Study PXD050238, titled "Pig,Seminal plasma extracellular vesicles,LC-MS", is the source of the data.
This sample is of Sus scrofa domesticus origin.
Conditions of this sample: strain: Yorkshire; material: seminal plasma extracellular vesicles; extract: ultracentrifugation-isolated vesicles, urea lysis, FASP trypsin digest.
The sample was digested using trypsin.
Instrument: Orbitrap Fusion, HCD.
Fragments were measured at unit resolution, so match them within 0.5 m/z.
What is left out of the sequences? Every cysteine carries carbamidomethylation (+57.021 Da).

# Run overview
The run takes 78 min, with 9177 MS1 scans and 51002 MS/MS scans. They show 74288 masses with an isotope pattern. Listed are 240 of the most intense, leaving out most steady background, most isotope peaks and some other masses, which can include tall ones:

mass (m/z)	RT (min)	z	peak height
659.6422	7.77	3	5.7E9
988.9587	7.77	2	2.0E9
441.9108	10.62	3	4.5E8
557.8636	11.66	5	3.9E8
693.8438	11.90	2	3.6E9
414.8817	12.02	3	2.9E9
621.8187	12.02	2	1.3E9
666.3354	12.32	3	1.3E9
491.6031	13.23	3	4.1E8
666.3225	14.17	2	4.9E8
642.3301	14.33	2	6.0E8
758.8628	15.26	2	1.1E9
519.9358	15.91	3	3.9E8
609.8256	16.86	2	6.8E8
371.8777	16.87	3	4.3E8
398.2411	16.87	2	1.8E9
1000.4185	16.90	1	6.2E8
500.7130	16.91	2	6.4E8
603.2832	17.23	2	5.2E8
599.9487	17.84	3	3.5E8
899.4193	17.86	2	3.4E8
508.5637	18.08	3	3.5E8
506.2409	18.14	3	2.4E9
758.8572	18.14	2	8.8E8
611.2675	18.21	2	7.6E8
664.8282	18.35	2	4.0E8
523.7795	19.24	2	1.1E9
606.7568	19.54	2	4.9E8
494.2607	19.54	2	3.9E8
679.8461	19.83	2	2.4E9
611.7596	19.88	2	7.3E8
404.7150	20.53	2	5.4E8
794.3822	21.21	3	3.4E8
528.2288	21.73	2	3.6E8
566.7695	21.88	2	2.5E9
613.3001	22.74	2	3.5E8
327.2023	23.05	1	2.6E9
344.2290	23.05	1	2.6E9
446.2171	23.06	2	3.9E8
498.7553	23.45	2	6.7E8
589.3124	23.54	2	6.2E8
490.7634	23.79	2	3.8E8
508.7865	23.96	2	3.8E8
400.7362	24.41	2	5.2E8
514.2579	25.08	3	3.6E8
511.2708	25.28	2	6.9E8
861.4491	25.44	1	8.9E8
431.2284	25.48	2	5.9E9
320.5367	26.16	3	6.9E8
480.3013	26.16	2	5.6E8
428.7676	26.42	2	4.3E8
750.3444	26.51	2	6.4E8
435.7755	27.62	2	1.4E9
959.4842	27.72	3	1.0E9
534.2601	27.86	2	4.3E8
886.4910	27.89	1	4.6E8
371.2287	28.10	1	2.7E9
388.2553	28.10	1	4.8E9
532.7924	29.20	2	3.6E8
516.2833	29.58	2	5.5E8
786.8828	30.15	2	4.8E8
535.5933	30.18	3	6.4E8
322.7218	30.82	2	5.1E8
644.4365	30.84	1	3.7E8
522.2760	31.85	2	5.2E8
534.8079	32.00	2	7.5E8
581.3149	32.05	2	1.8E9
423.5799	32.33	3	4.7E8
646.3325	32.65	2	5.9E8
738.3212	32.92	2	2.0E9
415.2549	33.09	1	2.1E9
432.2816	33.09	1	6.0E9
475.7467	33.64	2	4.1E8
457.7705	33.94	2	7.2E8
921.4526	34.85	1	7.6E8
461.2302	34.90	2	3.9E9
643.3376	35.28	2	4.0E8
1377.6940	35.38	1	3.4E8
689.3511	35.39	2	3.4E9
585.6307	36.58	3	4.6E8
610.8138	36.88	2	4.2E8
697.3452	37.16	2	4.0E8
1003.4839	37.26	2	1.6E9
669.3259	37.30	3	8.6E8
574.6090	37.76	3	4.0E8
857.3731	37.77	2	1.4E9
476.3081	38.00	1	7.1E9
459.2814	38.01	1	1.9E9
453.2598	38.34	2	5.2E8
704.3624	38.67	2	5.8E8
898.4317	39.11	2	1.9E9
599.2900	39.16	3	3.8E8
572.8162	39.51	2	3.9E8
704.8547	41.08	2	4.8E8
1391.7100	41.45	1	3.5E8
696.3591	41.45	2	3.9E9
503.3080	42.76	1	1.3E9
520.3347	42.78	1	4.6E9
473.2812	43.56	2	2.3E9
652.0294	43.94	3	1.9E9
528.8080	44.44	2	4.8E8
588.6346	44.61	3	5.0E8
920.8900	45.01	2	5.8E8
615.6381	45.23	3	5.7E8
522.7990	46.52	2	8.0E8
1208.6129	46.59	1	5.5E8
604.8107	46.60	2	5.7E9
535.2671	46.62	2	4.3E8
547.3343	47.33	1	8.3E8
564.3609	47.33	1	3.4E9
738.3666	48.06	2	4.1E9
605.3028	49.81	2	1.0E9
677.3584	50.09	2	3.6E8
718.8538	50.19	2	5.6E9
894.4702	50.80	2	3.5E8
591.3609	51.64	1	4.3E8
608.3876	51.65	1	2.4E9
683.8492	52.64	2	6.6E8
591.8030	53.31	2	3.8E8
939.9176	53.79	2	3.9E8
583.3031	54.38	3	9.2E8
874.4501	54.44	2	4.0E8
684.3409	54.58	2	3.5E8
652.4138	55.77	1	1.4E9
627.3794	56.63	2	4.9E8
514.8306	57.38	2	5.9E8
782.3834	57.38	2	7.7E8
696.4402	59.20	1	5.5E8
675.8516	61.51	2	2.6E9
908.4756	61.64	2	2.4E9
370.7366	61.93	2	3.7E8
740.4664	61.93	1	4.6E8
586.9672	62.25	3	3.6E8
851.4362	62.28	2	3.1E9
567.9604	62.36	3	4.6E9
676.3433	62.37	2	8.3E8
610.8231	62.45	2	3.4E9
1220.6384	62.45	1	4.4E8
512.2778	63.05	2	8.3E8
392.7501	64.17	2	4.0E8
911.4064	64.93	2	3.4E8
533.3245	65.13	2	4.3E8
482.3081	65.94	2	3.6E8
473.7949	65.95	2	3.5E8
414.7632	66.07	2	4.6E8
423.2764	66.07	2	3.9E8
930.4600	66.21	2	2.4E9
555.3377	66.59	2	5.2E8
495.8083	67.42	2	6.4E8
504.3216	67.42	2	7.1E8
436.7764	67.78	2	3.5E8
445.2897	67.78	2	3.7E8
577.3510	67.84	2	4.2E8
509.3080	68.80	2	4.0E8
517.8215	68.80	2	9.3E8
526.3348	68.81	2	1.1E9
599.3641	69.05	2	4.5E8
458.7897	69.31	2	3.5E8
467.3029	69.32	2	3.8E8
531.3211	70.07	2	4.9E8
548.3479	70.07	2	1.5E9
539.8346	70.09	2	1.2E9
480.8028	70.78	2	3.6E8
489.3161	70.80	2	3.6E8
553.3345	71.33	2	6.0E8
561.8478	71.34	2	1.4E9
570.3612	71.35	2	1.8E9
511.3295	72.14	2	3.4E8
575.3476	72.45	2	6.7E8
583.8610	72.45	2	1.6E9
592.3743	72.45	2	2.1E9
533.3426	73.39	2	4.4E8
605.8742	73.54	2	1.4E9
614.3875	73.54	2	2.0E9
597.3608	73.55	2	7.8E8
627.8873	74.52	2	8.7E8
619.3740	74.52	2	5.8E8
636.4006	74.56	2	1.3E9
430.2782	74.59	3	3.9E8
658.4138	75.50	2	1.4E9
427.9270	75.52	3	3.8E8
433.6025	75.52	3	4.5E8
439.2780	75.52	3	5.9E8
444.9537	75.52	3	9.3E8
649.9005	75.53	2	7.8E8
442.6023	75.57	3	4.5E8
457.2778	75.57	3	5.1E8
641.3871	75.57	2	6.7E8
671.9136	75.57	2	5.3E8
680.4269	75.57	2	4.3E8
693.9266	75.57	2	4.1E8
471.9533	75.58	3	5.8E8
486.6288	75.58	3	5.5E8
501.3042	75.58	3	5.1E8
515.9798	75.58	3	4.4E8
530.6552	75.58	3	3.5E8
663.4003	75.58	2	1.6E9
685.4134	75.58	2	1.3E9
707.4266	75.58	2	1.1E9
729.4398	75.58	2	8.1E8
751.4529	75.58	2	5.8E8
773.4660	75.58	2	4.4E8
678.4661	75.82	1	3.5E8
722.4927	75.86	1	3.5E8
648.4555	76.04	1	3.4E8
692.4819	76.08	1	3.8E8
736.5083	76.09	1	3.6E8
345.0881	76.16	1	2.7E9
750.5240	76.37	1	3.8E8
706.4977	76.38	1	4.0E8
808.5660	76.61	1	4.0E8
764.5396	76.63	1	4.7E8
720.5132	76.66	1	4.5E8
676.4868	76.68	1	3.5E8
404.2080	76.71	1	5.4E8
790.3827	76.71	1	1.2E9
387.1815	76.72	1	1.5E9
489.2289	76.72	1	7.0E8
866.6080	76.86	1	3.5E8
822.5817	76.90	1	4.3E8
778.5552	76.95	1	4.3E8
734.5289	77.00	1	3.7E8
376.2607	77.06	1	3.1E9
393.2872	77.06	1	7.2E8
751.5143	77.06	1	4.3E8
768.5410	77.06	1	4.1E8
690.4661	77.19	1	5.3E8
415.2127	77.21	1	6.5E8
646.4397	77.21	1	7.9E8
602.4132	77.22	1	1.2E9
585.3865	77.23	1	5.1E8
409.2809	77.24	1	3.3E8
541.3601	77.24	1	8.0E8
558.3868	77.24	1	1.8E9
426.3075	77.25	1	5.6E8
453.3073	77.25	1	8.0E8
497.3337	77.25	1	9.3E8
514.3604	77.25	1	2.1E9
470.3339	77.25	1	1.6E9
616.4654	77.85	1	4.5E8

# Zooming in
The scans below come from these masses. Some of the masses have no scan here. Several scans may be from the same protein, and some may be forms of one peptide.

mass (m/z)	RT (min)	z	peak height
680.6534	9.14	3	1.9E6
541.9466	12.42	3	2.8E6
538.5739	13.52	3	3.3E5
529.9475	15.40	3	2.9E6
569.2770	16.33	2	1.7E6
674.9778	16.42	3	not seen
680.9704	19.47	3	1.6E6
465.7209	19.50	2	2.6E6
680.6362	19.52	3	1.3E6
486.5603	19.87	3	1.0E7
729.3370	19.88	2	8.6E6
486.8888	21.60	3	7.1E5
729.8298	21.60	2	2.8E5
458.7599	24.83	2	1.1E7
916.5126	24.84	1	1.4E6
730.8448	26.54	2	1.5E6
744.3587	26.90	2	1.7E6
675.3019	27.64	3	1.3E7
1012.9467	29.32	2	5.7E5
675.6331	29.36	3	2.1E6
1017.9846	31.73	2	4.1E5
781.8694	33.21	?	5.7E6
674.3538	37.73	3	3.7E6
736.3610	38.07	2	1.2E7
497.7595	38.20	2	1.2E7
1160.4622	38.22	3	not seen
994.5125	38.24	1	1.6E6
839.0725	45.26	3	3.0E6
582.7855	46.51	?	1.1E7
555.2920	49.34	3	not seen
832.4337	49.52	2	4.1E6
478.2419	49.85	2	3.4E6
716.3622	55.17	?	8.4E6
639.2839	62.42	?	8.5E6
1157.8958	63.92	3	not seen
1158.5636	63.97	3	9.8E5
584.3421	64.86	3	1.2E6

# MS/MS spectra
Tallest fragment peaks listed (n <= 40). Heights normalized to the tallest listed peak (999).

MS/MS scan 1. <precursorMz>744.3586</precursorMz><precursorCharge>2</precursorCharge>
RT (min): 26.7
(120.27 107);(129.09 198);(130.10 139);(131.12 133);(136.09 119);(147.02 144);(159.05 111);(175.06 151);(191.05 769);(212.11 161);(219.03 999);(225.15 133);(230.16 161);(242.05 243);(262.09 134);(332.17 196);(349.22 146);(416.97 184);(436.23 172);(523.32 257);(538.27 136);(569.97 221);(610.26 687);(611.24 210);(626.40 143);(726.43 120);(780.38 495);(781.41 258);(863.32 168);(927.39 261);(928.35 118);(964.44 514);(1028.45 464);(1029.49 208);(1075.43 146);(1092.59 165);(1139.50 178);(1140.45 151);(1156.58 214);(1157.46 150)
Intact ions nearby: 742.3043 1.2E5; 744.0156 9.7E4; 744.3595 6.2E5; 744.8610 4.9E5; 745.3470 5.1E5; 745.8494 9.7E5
Peptide matches:
1. AFIQTM(+15.99)GISSSSDK	99%
Assignments: 129.09 [y1-H2O], 147.02 [y1], 191.05 [a2], 219.03 [b2], 262.09 [y2], 332.17 [b3], 349.22 [y3], 436.23 [y4], 523.32 [y5], 610.26 [y6], 611.24 [y6 iso1], 626.40 [y12-H2O++], 780.38 [y8], 781.41 [y8 iso1], 927.39 [y9], 928.35 [y9 iso1], 1028.45 [y10], 1029.49 [y10 iso1], 1139.50 [b11], 1140.45 [b11 iso1], 1156.58 [y11], 1157.46 [y11 iso1]

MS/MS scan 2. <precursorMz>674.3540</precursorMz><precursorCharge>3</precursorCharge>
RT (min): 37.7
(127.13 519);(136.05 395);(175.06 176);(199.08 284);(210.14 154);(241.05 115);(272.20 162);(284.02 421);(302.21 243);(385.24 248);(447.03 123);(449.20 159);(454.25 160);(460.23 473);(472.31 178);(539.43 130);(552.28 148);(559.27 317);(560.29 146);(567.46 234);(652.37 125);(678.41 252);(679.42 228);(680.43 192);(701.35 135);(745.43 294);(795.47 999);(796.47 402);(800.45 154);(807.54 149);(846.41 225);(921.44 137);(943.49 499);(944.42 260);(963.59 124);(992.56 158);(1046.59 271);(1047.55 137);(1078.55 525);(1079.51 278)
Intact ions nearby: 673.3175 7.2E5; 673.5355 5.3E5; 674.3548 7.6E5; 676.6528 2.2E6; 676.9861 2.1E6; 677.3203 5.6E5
Peptide matches:
1. TRPVILDPADPTADVGGGNR	99%
Assignments: 175.06 [y1], 241.05 [b2-NH3], 272.20 [y2-NH3], 284.02 [b5++], 385.24 [y4-H2O], 447.03 [b8++], 454.25 [b4], 460.23 [y5], 472.31 [y10++], 559.27 [y6], 560.29 [y6 iso1], 567.46 [b5], 745.43 [y8], 795.47 [b7], 796.47 [b7 iso1], 846.41 [y9], 943.49 [y10], 944.42 [y10 iso1], 963.59 [b9], 1078.55 [b10], 1079.51 [b10 iso1]

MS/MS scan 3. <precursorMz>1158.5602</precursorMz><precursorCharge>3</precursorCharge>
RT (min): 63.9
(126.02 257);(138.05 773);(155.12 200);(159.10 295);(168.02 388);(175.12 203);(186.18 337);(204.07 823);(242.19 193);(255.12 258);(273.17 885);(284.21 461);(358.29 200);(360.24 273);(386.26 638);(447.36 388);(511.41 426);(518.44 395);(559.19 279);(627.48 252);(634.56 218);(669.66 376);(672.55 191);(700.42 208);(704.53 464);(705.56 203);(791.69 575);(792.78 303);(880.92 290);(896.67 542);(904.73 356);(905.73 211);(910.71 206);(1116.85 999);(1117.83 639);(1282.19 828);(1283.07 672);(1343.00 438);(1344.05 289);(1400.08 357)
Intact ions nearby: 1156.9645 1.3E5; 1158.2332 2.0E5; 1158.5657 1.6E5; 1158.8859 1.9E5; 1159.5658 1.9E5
Peptide matches:
1. GSQLPGEPGSPPPTQLWASGQGPEPDLSWASGQR isolated at M+2	75%
2. GSQLPGEPGSPPPTQ(+0.98)LWASGQGPEPDLSWASGQR isolated at M+1	15%
3. other	10%
Either deamidation, or the instrument picked a heavier isotope.
Assignments, assuming the first: 159.10 [Imm-W], 175.12 [y1], 273.17 [b3], 360.24 [y3], 386.26 [b4], 447.36 [y4], 518.44 [y5], 559.19 [y10++], 669.66 [b7], 700.42 [y13++], 704.53 [y6], 705.56 [y6 iso1], 791.69 [y7], 792.78 [y7 iso1], 904.73 [y8], 905.73 [y8 iso1], 910.71 [b10], 1116.85 [y10], 1117.83 [y10 iso1], 1343.00 [y12], 1344.05 [y12 iso1], 1400.08 [y13]

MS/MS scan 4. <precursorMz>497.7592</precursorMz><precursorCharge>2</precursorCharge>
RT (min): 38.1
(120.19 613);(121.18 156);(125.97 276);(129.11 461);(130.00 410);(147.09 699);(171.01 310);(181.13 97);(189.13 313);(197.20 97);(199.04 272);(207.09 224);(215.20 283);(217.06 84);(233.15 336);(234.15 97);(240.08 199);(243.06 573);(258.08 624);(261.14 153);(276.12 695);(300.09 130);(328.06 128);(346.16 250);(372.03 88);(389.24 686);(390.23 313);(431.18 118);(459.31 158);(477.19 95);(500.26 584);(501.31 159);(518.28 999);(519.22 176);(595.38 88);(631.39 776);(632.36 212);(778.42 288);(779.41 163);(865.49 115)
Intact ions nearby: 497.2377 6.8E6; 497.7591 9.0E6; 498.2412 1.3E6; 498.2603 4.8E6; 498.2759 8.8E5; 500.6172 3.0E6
Peptide matches:
1. ESFLEIEK	99%
Assignments: 120.19 [Imm-F], 129.11 [y1-H2O], 147.09 [y1], 189.13 [a2], 199.04 [b2-H2O], 217.06 [b2], 276.12 [y2], 346.16 [b3-H2O], 389.24 [y3], 459.31 [b4-H2O], 477.19 [b4], 518.28 [y4], 519.22 [y4 iso1], 631.39 [y5], 632.36 [y5 iso1], 778.42 [y6], 779.41 [y6 iso1], 865.49 [y7]

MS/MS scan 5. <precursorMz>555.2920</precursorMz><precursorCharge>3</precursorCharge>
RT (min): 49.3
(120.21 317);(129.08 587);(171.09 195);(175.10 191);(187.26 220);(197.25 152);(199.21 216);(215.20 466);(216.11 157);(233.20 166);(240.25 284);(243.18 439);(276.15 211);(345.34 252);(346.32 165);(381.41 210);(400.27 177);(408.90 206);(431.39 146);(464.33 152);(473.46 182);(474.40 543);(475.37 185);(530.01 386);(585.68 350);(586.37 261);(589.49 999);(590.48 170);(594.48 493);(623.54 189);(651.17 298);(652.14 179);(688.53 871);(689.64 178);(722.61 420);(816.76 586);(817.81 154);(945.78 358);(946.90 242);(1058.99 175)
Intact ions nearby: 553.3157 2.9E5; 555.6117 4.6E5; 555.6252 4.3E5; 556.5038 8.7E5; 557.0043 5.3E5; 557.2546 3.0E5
Peptide matches:
1. ESFLEIEKVDEAVR	99%
Assignments: 120.21 [Imm-F], 199.21 [b2-H2O], 345.34 [y3], 408.90 [y7++], 473.46 [y8++], 474.40 [y4], 475.37 [y4 iso1], 530.01 [y9++], 589.49 [y5], 590.48 [y5 iso1], 594.48 [y10++], 651.17 [y11++], 688.53 [y6], 689.64 [y6 iso1], 816.76 [y7], 817.81 [y7 iso1], 945.78 [y8], 946.90 [y8 iso1]

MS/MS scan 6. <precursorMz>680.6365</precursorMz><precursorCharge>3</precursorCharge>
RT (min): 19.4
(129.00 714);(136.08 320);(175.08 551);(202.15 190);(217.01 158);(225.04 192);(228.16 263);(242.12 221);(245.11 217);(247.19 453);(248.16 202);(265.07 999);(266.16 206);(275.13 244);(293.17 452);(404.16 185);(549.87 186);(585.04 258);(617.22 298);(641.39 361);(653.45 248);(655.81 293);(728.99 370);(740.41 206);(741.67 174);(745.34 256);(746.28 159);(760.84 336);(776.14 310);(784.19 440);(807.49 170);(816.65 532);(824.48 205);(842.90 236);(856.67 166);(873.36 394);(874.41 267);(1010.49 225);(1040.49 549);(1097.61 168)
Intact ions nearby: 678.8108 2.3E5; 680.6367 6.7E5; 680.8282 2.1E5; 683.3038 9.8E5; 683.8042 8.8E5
Peptide matches:
1. EYVQFM(+15.99)ESHQQNVNDR	99%
Assignments: 136.08 [Imm-Y], 175.08 [y1], 265.07 [a2], 275.13 [b2-H2O], 293.17 [b2], 404.16 [y3], 617.22 [y5], 745.34 [y6], 746.28 [y6 iso1], 760.84 [y12++], 873.36 [y7], 1010.49 [y8], 1097.61 [y9]

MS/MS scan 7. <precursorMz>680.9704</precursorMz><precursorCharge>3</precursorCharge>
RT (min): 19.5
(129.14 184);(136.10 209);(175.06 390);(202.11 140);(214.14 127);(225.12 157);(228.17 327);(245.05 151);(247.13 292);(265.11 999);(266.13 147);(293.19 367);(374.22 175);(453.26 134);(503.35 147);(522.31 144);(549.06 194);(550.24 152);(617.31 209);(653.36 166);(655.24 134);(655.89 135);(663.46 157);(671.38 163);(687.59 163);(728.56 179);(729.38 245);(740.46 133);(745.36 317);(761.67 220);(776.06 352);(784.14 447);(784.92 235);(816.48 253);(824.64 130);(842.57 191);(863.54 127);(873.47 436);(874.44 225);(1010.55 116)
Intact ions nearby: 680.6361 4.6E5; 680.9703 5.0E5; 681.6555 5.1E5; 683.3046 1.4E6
Peptide matches:
1. EYVQFM(+15.99)ESHQQNVNDR isolated at M+1	99%
Assignments: 136.10 [Imm-Y], 175.06 [y1], 265.11 [a2], 293.19 [b2], 374.22 [b3-H2O], 503.35 [y4], 617.31 [y5], 687.59 [y11++], 745.36 [y6], 873.47 [y7], 1010.55 [y8]

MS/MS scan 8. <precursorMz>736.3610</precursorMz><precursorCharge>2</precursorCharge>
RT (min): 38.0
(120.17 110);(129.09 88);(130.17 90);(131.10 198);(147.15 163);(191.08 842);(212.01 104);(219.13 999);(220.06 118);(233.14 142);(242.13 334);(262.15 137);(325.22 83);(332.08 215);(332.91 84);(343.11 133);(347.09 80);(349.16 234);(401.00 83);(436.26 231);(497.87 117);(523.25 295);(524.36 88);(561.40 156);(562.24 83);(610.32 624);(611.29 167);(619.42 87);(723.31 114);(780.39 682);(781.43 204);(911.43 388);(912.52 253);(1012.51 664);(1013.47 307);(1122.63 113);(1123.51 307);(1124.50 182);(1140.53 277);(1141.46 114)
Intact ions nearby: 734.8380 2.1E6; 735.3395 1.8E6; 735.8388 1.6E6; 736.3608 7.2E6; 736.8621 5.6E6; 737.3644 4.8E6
Compared with scan 1, the neutral mass is about 16.00 Da lighter. The peaks in common include that scan's b2, y1, y2, y3, y4, y5, y6 and y8. Shifted by that mass: scan 1's b11 to 1123.51, y9 to 911.43, y10 to 1012.51, y11 to 1140.53.
Peptide matches:
1. AFIQTMGISSSSDK	99%
Assignments: 120.17 [Imm-F], 129.09 [y1-H2O], 130.17 [y1-NH3], 147.15 [y1], 191.08 [a2], 219.13 [b2], 262.15 [y2], 332.08 [b3 or y3-NH3], 349.16 [y3], 436.26 [y4], 497.87 [y10-H2O++], 523.25 [y5], 524.36 [y5 iso1], 561.40 [b5], 610.32 [y6], 611.29 [y6 iso1], 723.31 [y7], 780.39 [y8], 781.43 [y8 iso1], 911.43 [y9], 912.52 [y9 iso1], 1012.51 [y10], 1013.47 [y10 iso1], 1123.51 [b11], 1124.50 [b11 iso1], 1140.53 [y11], 1141.46 [y11 iso1]

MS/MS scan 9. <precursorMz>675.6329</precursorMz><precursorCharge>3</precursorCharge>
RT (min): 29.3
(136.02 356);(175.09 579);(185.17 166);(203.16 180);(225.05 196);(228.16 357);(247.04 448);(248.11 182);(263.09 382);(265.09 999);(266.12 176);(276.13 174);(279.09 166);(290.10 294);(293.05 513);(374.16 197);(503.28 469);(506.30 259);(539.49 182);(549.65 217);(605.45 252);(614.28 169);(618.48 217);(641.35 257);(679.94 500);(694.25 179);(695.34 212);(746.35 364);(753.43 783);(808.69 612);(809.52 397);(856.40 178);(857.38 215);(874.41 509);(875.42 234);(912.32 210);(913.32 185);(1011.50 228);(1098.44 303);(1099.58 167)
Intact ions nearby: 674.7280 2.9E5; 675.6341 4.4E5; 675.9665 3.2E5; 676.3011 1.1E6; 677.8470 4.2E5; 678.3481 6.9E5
Relative to scan 6, the neutral mass is about 15.01 Da lighter. Recurring here: scan 6's b2 and y1. Moved by the same mass, divided by the ion's charge: that scan's y12++ to 753.43.
Peptide matches:
1. EYVQFMESHQQN(+0.98)VNDR	90%
2. EYVQFMESHQQNVN(+0.98)DR	5%
Too few site-determining ions to place the modification firmly.
Assignments, assuming the first: 136.02 [Imm-Y], 175.09 [y1], 265.09 [a2], 276.13 [b2-NH3], 290.10 [y2], 293.05 [b2], 374.16 [b3-H2O], 503.28 [y4], 506.30 [y8++], 549.65 [y9++], 605.45 [y10-H2O++], 614.28 [y10++], 618.48 [y5], 679.94 [y11++], 695.34 [b11-H2O++], 746.35 [y6], 753.43 [y12++], 856.40 [y7-H2O], 857.38 [y7-NH3], 874.41 [y7], 875.42 [y7 iso1], 1011.50 [y8], 1098.44 [y9], 1099.58 [y9 iso1]

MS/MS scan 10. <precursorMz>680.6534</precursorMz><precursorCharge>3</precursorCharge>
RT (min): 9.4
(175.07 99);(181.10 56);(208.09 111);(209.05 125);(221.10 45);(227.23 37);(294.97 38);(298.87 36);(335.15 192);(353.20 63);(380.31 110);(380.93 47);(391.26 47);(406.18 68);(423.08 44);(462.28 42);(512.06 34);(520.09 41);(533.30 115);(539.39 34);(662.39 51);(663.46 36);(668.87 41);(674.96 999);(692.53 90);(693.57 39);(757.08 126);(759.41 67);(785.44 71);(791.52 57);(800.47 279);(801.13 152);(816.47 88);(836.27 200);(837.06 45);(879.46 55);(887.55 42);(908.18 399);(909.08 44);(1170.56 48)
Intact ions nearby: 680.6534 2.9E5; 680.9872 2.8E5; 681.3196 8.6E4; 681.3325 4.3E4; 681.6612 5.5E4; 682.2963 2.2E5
Peptide matches:
1. QPGSASEGRGPEAGPEAASER	99%
Assignments: 175.07 [y1], 208.09 [b2-H2O], 209.05 [b2-NH3], 353.20 [b4-NH3], 380.31 [y7++], 391.26 [y3], 462.28 [y4], 533.30 [y5], 662.39 [y6], 674.96 [precursor-H2O+++], 692.53 [y14++], 757.08 [y15++], 759.41 [y7], 791.52 [y16-H2O++], 800.47 [y16++], 816.47 [y8], 836.27 [y17++], 879.46 [y18++], 887.55 [y9], 908.18 [y19++], 1170.56 [y12]

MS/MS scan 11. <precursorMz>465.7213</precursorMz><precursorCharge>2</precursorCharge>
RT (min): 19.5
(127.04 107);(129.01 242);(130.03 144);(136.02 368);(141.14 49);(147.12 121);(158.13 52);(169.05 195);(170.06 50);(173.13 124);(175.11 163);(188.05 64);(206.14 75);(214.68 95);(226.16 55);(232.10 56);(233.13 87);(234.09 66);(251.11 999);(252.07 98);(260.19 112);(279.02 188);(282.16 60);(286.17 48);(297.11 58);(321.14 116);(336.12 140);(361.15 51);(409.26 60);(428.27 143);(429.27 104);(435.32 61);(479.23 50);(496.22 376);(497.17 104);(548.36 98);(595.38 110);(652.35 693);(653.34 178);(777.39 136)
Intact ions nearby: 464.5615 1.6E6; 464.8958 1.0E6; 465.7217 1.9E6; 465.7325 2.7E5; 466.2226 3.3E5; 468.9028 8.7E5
Peptide matches:
1. DYGVSAYR	99%
Assignments: 136.02 [Imm-Y], 158.13 [y1-NH3], 175.11 [y1], 251.11 [a2], 279.02 [b2], 321.14 [y2-NH3], 336.12 [b3], 409.26 [y3], 435.32 [b4], 479.23 [y4-NH3], 496.22 [y4], 497.17 [y4 iso1], 595.38 [y5], 652.35 [y6], 653.34 [y6 iso1]

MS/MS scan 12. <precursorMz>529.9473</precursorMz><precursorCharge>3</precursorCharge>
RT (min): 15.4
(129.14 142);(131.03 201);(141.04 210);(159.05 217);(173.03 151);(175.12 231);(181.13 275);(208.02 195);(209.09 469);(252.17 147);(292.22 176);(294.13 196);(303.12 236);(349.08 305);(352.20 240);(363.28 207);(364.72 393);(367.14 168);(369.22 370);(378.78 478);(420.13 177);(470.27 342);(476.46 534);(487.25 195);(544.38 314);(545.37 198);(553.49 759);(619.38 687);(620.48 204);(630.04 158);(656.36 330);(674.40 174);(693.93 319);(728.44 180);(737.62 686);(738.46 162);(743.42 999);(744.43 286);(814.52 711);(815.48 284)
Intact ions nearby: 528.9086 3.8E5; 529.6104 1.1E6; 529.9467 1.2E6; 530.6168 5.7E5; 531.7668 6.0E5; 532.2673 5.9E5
Peptide matches:
1. QPASVPGHASSVTPPR	99%
Assignments: 175.12 [y1], 208.02 [b2-H2O], 209.09 [b2-NH3], 352.20 [y3-NH3], 367.14 [b4-NH3], 369.22 [y3], 378.78 [b8-H2O++], 470.27 [y4], 476.46 [y9++], 553.49 [y11++], 656.36 [y6], 743.42 [y7], 744.43 [y7 iso1], 814.52 [y8], 815.48 [y8 iso1]

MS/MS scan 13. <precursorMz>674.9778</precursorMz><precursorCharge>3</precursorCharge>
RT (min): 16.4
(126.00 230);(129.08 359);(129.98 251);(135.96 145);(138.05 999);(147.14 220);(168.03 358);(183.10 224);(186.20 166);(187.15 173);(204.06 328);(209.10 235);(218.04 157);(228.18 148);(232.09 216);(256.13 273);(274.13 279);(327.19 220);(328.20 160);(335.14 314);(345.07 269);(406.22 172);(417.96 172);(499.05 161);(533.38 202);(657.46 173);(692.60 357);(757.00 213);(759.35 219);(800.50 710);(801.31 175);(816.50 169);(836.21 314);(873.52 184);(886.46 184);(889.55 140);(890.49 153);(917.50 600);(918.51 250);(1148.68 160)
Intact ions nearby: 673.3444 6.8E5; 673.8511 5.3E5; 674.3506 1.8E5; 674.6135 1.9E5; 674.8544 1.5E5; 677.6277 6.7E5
Relative to scan 10, the neutral mass is about 17.03 Da lighter. The peaks in common include that scan's y5, y7, y8, y14++, y15++, y16++ and y17++.
Peptide matches:
1. (-17.03)-QPGSASEGRGPEAGPEAASER	90%
Assignments: 209.10 [b2], 256.13 [b6++], 335.14 [b4-H2O], 406.22 [b5-H2O], 533.38 [y5], 692.60 [y14++], 757.00 [y15++], 759.35 [y7], 800.50 [y16++], 816.50 [y8], 836.21 [y17++]

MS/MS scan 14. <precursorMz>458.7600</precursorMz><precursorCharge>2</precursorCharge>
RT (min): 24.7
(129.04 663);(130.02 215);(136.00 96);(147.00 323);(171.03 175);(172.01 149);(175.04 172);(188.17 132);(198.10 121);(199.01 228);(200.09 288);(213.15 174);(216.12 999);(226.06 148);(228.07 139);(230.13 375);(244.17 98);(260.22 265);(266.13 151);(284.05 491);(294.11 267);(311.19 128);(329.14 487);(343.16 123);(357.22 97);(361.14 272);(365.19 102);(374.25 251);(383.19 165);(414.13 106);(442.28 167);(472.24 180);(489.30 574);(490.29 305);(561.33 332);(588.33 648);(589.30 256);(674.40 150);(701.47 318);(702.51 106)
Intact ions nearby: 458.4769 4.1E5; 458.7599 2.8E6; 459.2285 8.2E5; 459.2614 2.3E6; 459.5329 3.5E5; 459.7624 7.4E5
Peptide matches:
1. TNIVDNLK	99%
Assignments: 129.04 [y1-H2O], 147.00 [y1], 188.17 [a2], 198.10 [b2-H2O], 199.01 [b2-NH3], 216.12 [b2], 260.22 [y2], 311.19 [b3-H2O], 329.14 [b3], 357.22 [y3-NH3], 374.25 [y3], 472.24 [y4-NH3], 489.30 [y4], 588.33 [y5], 589.30 [y5 iso1], 701.47 [y6], 702.51 [y6 iso1]

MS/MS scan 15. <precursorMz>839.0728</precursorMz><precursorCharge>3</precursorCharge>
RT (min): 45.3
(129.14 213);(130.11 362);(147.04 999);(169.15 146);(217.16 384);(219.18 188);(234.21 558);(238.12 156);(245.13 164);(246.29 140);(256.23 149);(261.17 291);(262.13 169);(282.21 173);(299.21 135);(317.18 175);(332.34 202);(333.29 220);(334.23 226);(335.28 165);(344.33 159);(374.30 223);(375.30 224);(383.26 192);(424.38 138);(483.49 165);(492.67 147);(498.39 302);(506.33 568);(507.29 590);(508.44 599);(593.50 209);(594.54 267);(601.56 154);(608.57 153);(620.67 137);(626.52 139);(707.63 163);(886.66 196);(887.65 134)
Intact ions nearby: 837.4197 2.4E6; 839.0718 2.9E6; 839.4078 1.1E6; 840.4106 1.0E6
Peptide matches:
1. EEQKQNEPFVAPSAPALTDGATSQ	60%
2. other	40%
Assignments: 129.14 [y1-H2O], 130.11 [y1-NH3 or b2++], 147.04 [y1], 217.16 [y2-NH3], 234.21 [y2], 317.18 [y3-H2O], 498.39 [b4-NH3], 886.66 [b7], 887.65 [b7 iso1]

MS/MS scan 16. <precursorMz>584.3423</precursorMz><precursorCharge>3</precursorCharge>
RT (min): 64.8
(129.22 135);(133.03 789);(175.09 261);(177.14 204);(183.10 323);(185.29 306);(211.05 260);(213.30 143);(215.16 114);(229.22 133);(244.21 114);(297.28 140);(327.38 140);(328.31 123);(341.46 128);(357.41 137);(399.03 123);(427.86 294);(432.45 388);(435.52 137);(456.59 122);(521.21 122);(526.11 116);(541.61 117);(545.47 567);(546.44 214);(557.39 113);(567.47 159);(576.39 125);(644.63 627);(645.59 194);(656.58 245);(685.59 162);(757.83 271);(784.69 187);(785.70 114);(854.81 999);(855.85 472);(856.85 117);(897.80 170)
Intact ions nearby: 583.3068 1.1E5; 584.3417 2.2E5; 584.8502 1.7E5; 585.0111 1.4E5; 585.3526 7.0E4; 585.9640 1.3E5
Peptide matches:
1. VLQDAEQLPLVISVAR	99%
Assignments: 175.09 [y1], 185.29 [a2], 213.30 [b2], 327.38 [y3-H2O], 341.46 [b3], 427.86 [y8++], 432.45 [y4], 456.59 [b4], 545.47 [y5], 546.44 [y5 iso1], 644.63 [y6], 645.59 [y6 iso1], 656.58 [b6], 757.83 [y7], 784.69 [b7], 785.70 [b7 iso1], 854.81 [y8], 855.85 [y8 iso1], 897.80 [b8]

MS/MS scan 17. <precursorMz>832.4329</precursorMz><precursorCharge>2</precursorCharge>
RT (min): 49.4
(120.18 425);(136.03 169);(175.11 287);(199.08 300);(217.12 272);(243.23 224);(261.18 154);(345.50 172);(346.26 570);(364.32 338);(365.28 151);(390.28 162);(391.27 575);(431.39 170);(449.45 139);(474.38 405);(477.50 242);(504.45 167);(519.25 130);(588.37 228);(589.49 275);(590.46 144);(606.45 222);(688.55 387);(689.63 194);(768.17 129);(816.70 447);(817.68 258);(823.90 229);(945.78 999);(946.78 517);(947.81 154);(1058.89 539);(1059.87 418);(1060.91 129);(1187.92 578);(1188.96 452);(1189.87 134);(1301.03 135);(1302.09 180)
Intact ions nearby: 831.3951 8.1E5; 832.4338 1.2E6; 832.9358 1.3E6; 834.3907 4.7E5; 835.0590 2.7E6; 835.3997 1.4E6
Same neutral mass as scan 5, in a different charge state and at about the same time. Shared peaks include scan 5's y3, y4, y5, y6, y7 and y8.
Peptide matches:
1. ESFLEIEKVDEAVR	99%
Assignments: 120.18 [Imm-F], 175.11 [y1], 199.08 [b2-H2O], 217.12 [b2], 345.50 [y3], 346.26 [b3-H2O], 364.32 [b3], 449.45 [a4], 474.38 [y4], 477.50 [b4], 588.37 [b5-H2O], 589.49 [y5], 606.45 [b5], 688.55 [y6], 689.63 [y6 iso1], 768.17 [y13++], 816.70 [y7], 817.68 [y7 iso1], 823.90 [precursor-H2O++], 945.78 [y8], 946.78 [y8 iso1], 1058.89 [y9], 1059.87 [y9 iso1], 1187.92 [y10], 1188.96 [y10 iso1], 1301.03 [y11]

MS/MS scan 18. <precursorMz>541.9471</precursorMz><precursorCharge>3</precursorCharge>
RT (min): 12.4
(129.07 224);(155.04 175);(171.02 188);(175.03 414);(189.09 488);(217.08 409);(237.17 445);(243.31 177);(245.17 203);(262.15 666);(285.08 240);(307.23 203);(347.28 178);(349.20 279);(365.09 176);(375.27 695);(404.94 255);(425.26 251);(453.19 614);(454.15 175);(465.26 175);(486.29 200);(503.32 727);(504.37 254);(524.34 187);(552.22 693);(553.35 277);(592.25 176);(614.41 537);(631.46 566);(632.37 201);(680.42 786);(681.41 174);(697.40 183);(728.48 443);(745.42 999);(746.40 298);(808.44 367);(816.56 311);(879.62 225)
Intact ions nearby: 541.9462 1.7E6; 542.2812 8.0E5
Peptide matches:
1. SEVHVQQANQQLSR	99%
Assignments: 175.03 [y1], 189.09 [a2], 217.08 [b2], 245.17 [y2-NH3], 262.15 [y2], 375.27 [y3], 404.94 [b7++], 425.26 [a4], 453.19 [b4], 454.15 [b4 iso1], 486.29 [y4-NH3], 503.32 [y4], 504.37 [y4 iso1], 524.34 [a5], 552.22 [b5], 553.35 [b5 iso1], 631.46 [y5], 632.37 [y5 iso1], 680.42 [b6], 681.41 [b6 iso1], 745.42 [y6], 746.40 [y6 iso1], 808.44 [b7], 816.56 [y7]

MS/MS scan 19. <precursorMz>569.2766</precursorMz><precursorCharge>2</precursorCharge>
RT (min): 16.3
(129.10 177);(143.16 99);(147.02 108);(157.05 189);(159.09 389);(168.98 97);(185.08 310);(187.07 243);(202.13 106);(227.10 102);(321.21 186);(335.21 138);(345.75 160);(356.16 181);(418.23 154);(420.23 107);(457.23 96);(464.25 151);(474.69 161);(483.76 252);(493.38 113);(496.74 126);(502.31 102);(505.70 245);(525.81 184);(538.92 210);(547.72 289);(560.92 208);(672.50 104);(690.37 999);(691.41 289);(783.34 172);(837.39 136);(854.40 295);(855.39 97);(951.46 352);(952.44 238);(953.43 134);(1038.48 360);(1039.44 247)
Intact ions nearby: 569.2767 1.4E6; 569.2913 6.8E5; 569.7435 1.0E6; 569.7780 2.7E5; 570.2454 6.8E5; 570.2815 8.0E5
Peptide matches:
1. VSGGFPEETSK	99%
Assignments: 129.10 [y1-H2O], 147.02 [y1], 159.09 [a2], 187.07 [b2], 335.21 [y3], 345.75 [y6++], 420.23 [a5], 464.25 [y4], 690.37 [y6], 691.41 [y6 iso1], 837.39 [y7], 951.46 [y9], 952.44 [y9 iso1], 1038.48 [y10], 1039.44 [y10 iso1]

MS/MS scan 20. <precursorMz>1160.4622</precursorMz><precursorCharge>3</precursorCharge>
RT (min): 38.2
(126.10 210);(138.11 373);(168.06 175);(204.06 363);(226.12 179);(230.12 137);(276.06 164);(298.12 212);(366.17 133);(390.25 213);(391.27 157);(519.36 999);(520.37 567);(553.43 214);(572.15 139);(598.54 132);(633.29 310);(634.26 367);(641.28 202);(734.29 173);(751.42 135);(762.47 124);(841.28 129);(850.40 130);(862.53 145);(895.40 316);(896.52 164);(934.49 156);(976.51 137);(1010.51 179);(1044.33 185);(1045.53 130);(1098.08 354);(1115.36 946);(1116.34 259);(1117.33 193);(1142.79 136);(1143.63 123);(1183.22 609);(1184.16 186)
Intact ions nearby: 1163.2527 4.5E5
Peptide matches:
1. NCHCDNGWAPPYCDTTGYGGSVDSGPTYNEK	90%
Assignments: 276.06 [y2], 390.25 [y3], 553.43 [y4], 572.15 [b4], 734.29 [y6-NH3], 751.42 [y6], 841.28 [b7-NH3], 895.40 [y8], 896.52 [y8 iso1], 1010.51 [y9], 1044.33 [b8], 1045.53 [b8 iso1], 1115.36 [b9], 1116.34 [b9 iso1], 1142.79 [b20++], 1183.22 [y22++]

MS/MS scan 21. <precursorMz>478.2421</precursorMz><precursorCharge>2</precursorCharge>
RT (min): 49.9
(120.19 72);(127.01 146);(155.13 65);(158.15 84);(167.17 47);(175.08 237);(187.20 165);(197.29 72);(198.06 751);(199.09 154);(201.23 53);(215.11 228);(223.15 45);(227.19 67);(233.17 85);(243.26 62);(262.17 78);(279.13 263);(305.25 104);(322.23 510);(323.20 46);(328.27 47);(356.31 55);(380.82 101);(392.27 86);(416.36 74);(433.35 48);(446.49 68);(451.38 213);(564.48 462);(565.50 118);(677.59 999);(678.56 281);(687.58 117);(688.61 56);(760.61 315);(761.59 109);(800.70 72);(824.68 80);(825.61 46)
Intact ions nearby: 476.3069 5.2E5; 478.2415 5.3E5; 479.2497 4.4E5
Peptide matches:
1. MM(+15.99)LLEFR	65%
2. M(+15.99)MLLEFR	35%
Too few site-determining ions to place the modification firmly.
Assignments, assuming the first: 120.19 [Imm-F], 158.15 [y1-NH3], 175.08 [y1], 262.17 [b2-NH3], 279.13 [b2], 305.25 [y2-NH3], 322.23 [y2], 392.27 [b3], 433.35 [y3-H2O], 451.38 [y3], 564.48 [y4], 565.50 [y4 iso1], 677.59 [y5], 678.56 [y5 iso1], 824.68 [y6], 825.61 [y6 iso1]

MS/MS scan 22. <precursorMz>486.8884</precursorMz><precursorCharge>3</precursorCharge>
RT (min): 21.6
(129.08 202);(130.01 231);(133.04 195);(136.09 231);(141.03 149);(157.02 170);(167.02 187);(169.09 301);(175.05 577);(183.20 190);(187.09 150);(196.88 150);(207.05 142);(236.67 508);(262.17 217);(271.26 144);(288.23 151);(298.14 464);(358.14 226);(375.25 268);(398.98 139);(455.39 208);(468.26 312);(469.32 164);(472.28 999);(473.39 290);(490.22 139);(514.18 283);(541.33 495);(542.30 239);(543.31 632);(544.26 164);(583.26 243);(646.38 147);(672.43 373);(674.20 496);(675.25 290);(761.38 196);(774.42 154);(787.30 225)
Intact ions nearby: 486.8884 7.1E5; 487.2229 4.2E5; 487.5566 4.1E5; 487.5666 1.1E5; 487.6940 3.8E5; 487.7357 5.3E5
Peptide matches:
1. CHTN(+0.98)CLEAPLSR	99%
Assignments: 133.04 [a1], 175.05 [y1], 236.67 [y4++], 262.17 [y2], 298.14 [b2], 375.25 [y3], 472.28 [y4], 514.18 [b4], 543.31 [y5], 544.26 [y5 iso1], 672.43 [y6], 674.20 [b5], 787.30 [b6]

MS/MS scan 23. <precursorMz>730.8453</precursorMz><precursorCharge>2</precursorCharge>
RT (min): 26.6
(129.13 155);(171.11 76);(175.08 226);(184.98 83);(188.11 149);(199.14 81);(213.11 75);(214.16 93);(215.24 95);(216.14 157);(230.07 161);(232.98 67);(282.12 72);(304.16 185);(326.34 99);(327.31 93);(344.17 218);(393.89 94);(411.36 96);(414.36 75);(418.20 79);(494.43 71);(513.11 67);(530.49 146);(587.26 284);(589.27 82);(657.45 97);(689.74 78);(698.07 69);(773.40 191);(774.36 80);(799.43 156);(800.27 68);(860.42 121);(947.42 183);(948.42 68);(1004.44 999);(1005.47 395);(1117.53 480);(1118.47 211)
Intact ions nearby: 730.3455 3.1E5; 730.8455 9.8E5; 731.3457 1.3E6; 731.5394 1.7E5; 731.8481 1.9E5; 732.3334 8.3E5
Peptide matches:
1. NTQIGSSWGPEER	99%
Assignments: 175.08 [y1], 188.11 [a2], 199.14 [b2-NH3], 216.14 [b2], 304.16 [y2], 344.17 [b3], 513.11 [y4-NH3], 587.26 [y5], 773.40 [y6], 774.36 [y6 iso1], 860.42 [y7], 947.42 [y8], 948.42 [y8 iso1], 1004.44 [y9], 1005.47 [y9 iso1], 1117.53 [y10], 1118.47 [y10 iso1]

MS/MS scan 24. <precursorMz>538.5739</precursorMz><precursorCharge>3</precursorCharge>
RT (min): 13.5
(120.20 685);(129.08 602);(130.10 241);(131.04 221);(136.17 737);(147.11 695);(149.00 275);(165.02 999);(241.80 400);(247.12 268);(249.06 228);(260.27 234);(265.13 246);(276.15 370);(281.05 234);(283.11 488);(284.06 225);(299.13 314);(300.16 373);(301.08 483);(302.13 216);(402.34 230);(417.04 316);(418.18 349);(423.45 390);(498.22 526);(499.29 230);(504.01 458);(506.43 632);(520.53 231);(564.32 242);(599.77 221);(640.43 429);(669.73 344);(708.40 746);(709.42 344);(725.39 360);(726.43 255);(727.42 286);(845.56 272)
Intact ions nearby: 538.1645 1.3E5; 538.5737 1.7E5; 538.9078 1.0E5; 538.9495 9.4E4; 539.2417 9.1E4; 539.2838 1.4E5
Peptide matches:
1. FQYENSHGSSGCIK	90%
Assignments: 120.20 [Imm-F], 129.08 [y1-H2O], 136.17 [Imm-Y], 147.11 [y1], 260.27 [y2], 276.15 [b2], 402.34 [y3-H2O], 423.45 [y8++], 564.32 [y5], 669.73 [y12++], 708.40 [y7], 709.42 [y7 iso1], 845.56 [y8]

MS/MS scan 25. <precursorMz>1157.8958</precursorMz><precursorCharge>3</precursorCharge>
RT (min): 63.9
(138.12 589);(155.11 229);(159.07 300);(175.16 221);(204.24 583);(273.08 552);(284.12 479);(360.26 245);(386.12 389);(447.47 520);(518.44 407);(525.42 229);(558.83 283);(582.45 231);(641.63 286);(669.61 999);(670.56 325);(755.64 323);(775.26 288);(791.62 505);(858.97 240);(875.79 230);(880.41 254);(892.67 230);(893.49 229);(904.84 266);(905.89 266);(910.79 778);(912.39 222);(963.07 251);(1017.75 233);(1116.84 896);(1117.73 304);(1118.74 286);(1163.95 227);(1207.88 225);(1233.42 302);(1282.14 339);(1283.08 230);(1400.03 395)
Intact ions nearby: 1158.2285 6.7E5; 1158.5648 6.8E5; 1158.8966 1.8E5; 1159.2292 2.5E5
Peptide matches:
1. GSQLPGEPGSPPPTQLWASGQGPEPDLSWASGQR	90%
Assignments: 159.07 [Imm-W], 175.16 [y1], 360.26 [y3], 447.47 [y4], 518.44 [y5], 641.63 [a7], 669.61 [b7], 670.56 [b7 iso1], 791.62 [y7], 904.84 [y8], 910.79 [b10], 1116.84 [y10], 1117.73 [y10 iso1], 1233.42 [y23++], 1400.03 [y13]

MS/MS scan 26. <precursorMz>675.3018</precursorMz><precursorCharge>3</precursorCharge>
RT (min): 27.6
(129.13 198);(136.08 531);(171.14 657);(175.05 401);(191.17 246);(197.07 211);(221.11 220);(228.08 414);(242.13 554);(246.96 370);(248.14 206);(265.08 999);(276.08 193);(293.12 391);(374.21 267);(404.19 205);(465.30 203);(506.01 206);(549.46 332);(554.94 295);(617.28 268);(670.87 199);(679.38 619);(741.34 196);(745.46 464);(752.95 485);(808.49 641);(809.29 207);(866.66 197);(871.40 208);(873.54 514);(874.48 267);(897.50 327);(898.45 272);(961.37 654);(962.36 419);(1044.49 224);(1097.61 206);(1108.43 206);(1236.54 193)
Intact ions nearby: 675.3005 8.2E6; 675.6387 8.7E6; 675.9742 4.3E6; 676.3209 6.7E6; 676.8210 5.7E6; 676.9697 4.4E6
Relative to scan 9, the neutral mass is about 0.99 Da lighter. Recurring here: that scan's b2, y1, y8++, y9++ and y12++.
Peptide matches:
1. EYVQFMESHQQNVNDR	99%
Assignments: 136.08 [Imm-Y], 175.05 [y1], 265.08 [a2], 293.12 [b2], 374.21 [b3-H2O], 404.19 [y3], 506.01 [y8++], 549.46 [y9++], 617.28 [y5], 679.38 [y11++], 745.46 [y6], 752.95 [y12++], 866.66 [y14++], 873.54 [y7], 874.48 [y7 iso1], 1097.61 [y9]

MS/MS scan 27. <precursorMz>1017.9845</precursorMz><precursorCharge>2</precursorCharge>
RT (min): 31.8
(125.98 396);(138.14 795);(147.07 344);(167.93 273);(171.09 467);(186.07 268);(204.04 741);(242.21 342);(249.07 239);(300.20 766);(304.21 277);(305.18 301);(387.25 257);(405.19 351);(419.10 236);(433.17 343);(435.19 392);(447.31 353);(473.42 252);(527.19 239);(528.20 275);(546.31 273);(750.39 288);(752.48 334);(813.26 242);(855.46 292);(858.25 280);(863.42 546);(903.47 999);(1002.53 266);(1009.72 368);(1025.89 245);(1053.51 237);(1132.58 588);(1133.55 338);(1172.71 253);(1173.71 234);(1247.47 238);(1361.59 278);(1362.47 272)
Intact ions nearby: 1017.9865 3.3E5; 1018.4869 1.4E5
Peptide matches:
1. LGEFVQNN(+0.98)LRPSEDCQK	99%
Assignments: 147.07 [y1], 171.09 [b2], 300.20 [b3], 435.19 [y3], 447.31 [b4], 528.20 [b5-H2O], 546.31 [b5], 863.42 [y7], 903.47 [b8], 1002.53 [y8-NH3], 1132.58 [y9], 1133.55 [y9 iso1], 1172.71 [b10], 1173.71 [b10 iso1], 1247.47 [y10], 1361.59 [y11], 1362.47 [y11 iso1]

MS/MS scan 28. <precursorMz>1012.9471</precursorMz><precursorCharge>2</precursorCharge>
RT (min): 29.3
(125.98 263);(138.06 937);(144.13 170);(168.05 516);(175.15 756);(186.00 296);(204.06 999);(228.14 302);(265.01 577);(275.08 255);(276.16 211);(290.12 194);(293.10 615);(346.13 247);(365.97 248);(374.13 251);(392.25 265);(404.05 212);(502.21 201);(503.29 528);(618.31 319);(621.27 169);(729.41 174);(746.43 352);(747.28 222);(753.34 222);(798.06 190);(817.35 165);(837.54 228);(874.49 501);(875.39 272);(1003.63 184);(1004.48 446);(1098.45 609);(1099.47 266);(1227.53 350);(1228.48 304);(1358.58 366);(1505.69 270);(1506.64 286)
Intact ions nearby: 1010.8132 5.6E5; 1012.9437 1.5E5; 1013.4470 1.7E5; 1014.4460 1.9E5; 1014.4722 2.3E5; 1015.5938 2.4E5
The same neutral mass as scan 9, in a different charge state and at about the same time. The peaks in common include that scan's b2, y1, y2, y4, y5, y6, y7 and y9.
Peptide matches:
1. EYVQFMESHQQN(+0.98)VNDR	95%
Assignments: 175.15 [y1], 265.01 [a2], 275.08 [b2-H2O], 290.12 [y2], 293.10 [b2], 374.13 [b3-H2O], 392.25 [b3], 404.05 [y3], 502.21 [b4-H2O], 503.29 [y4], 618.31 [y5], 729.41 [y6-NH3], 746.43 [y6], 747.28 [y6 iso1], 817.35 [y13++], 874.49 [y7], 875.39 [y7 iso1], 1098.45 [y9], 1099.47 [y9 iso1], 1227.53 [y10], 1228.48 [y10 iso1], 1358.58 [y11], 1505.69 [y12], 1506.64 [y12 iso1]

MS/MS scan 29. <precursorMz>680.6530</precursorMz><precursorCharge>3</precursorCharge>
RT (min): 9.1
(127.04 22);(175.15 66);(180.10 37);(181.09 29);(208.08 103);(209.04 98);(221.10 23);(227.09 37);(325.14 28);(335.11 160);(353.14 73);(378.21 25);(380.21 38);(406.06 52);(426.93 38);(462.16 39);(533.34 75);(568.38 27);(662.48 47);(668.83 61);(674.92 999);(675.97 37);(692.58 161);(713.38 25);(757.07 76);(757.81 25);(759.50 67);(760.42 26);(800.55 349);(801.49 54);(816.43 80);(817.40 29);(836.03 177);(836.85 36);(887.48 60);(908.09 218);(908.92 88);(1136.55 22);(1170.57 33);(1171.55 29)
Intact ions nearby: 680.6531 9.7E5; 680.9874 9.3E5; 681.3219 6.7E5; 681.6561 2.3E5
Same precursor as scan 10 and at about the same time. Shared peaks include scan 10's y8, y9, y12, y14++, y15++, y16++, y17++ and y19++.
Peptide matches:
1. QPGSASEGRGPEAGPEAASER	99%
Assignments: 175.15 [y1], 208.08 [b2-H2O], 353.14 [b4-NH3], 380.21 [y7++], 533.34 [y5], 568.38 [b12-H2O++], 662.48 [y6], 674.92 [precursor-H2O+++], 692.58 [y14++], 757.07 [y15++], 759.50 [y7], 760.42 [y7 iso1], 800.55 [y16++], 816.43 [y8], 817.40 [y8 iso1], 836.03 [y17++], 887.48 [y9], 908.09 [y19++], 1136.55 [b12-NH3], 1170.57 [y12], 1171.55 [y12 iso1]

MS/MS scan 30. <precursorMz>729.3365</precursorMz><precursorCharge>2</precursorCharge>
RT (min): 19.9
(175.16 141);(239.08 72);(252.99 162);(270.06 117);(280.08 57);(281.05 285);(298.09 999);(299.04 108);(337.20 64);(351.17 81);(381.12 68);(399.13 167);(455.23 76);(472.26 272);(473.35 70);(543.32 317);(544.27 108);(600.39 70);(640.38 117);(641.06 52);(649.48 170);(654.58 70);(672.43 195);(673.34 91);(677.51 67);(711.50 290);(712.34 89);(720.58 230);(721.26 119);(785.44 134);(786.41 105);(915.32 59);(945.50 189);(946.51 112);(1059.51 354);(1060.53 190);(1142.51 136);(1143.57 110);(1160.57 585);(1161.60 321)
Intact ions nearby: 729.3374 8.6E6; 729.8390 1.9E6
Compared with scan 22, this peptide measures about 0.98 Da lighter. The peaks in common include that scan's b2, y1, y4, y5 and y6.
Peptide matches:
1. CHTNCLEAPLSR	99%
Assignments: 175.16 [y1], 270.06 [a2], 280.08 [b2-H2O], 281.05 [b2-NH3], 298.09 [b2], 381.12 [b3-H2O], 399.13 [b3], 455.23 [y4-NH3], 472.26 [y4], 543.32 [y5], 544.27 [y5 iso1], 640.38 [y11-H2O++], 649.48 [y11++], 672.43 [y6], 720.58 [precursor-H2O++], 785.44 [y7], 915.32 [b7], 945.50 [y8], 946.51 [y8 iso1], 1059.51 [y9], 1060.53 [y9 iso1], 1142.51 [y10-H2O], 1160.57 [y10], 1161.60 [y10 iso1]

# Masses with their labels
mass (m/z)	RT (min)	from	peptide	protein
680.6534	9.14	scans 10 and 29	QPGSASEGRGPEAGPEAASER	a variant or close relative of SSD domain-containing protein (A0A8D1Z7S4)
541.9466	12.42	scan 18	SEVHVQQANQQLSR	Syntaxin-7 (A0A8D0UG39)
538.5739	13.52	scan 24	FQYENSHGSSGCIK	Rho-GAP domain-containing protein (A0A4X1VQP4)
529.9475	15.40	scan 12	QPASVPGHASSVTPPR	ADAM9
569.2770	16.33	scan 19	VSGGFPEETSK	Syntaxin-7 (A0A8D0UG39)
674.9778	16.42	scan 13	(-17.03)-QPGSASEGRGPEAGPEAASER	a variant or close relative of SSD domain-containing protein (A0A8D1Z7S4)
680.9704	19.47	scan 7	EYVQFM(+15.99)ESHQQNVNDR isolated at M+1	SSD domain-containing protein (A0A8D1Z7S4)
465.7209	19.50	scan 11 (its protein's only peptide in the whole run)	DYGVSAYR	SLC15A2 (rests on one peptide)
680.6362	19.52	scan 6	EYVQFM(+15.99)ESHQQNVNDR	SSD domain-containing protein (A0A8D1Z7S4)
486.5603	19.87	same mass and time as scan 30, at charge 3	CHTNCLEAPLSR	SSD domain-containing protein (A0A8D1Z7S4)
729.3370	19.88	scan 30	CHTNCLEAPLSR	SSD domain-containing protein (A0A8D1Z7S4)
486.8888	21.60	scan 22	CHTN(+0.98)CLEAPLSR	SSD domain-containing protein (A0A8D1Z7S4)
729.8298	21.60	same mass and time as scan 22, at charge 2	CHTN(+0.98)CLEAPLSR	SSD domain-containing protein (A0A8D1Z7S4)
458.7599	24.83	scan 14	TNIVDNLK	SSD domain-containing protein (A0A8D1Z7S4)
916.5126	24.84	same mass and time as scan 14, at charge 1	TNIVDNLK	SSD domain-containing protein (A0A8D1Z7S4)
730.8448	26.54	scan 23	NTQIGSSWGPEER	LGALS9
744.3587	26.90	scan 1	AFIQTM(+15.99)GISSSSDK	SSD domain-containing protein (A0A8D1Z7S4)
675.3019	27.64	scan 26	EYVQFMESHQQNVNDR	SSD domain-containing protein (A0A8D1Z7S4)
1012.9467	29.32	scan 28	EYVQFMESHQQN(+0.98)VNDR	SSD domain-containing protein (A0A8D1Z7S4)
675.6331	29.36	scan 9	EYVQFMESHQQN(+0.98)VNDR (site uncertain)	SSD domain-containing protein (A0A8D1Z7S4)
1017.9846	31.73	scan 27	LGEFVQNN(+0.98)LRPSEDCQK	2'-5' oligoadenylate synthase (A0A8D1ESF6)
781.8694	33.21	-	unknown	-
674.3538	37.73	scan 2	TRPVILDPADPTADVGGGNR	2'-5' oligoadenylate synthase (A0A8D1ESF6)
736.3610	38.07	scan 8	AFIQTMGISSSSDK	SSD domain-containing protein (A0A8D1Z7S4)
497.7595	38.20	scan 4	ESFLEIEK	SSD domain-containing protein (A0A8D1Z7S4)
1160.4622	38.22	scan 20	NCHCDNGWAPPYCDTTGYGGSVDSGPTYNEK	ADAM9
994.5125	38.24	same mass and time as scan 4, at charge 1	ESFLEIEK	SSD domain-containing protein (A0A8D1Z7S4)
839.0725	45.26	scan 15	EEQKQNEPFVAPSAPALTDGATSQ (uncertain)	KCNK1, if the peptide is right
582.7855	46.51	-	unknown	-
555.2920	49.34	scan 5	ESFLEIEKVDEAVR	SSD domain-containing protein (A0A8D1Z7S4)
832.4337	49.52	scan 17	ESFLEIEKVDEAVR	SSD domain-containing protein (A0A8D1Z7S4)
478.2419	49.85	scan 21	MM(+15.99)LLEFR (site uncertain)	SSD domain-containing protein (A0A8D1Z7S4)
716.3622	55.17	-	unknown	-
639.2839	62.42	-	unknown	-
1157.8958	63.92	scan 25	GSQLPGEPGSPPPTQLWASGQGPEPDLSWASGQR	SSD domain-containing protein (A0A8D1Z7S4)
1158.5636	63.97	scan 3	GSQLPGEPGSPPPTQLWASGQGPEPDLSWASGQR isolated at M+2 (uncertain)	SSD domain-containing protein (A0A8D1Z7S4)
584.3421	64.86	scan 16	VLQDAEQLPLVISVAR	2'-5' oligoadenylate synthase (A0A8D1ESF6)

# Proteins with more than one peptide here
- Scans 1, 3, 4, 5, 6, 7, 8, 9, 10, 13, 14, 17, 21, 22, 25, 26, 28, 29 and 30: 9 peptides of SSD domain-containing protein (A0A8D1Z7S4) or of its close relatives.
- Scans 2, 16 and 27: 3 peptides of 2'-5' oligoadenylate synthase (A0A8D1ESF6). These scans cover residues 16-32, 44-59 and 627-646 of its 713 residues.
- Scans 12 and 20: 2 peptides of ADAM metallopeptidase domain 9 (ADAM9, A0A0B8RZS3). These scans cover residues 661-691 and 749-764 of its 819 residues.
- Scans 18 and 19: 2 peptides of Syntaxin-7 (A0A8D0UG39). These scans cover residues 128-138 and 213-226 of its 245 residues.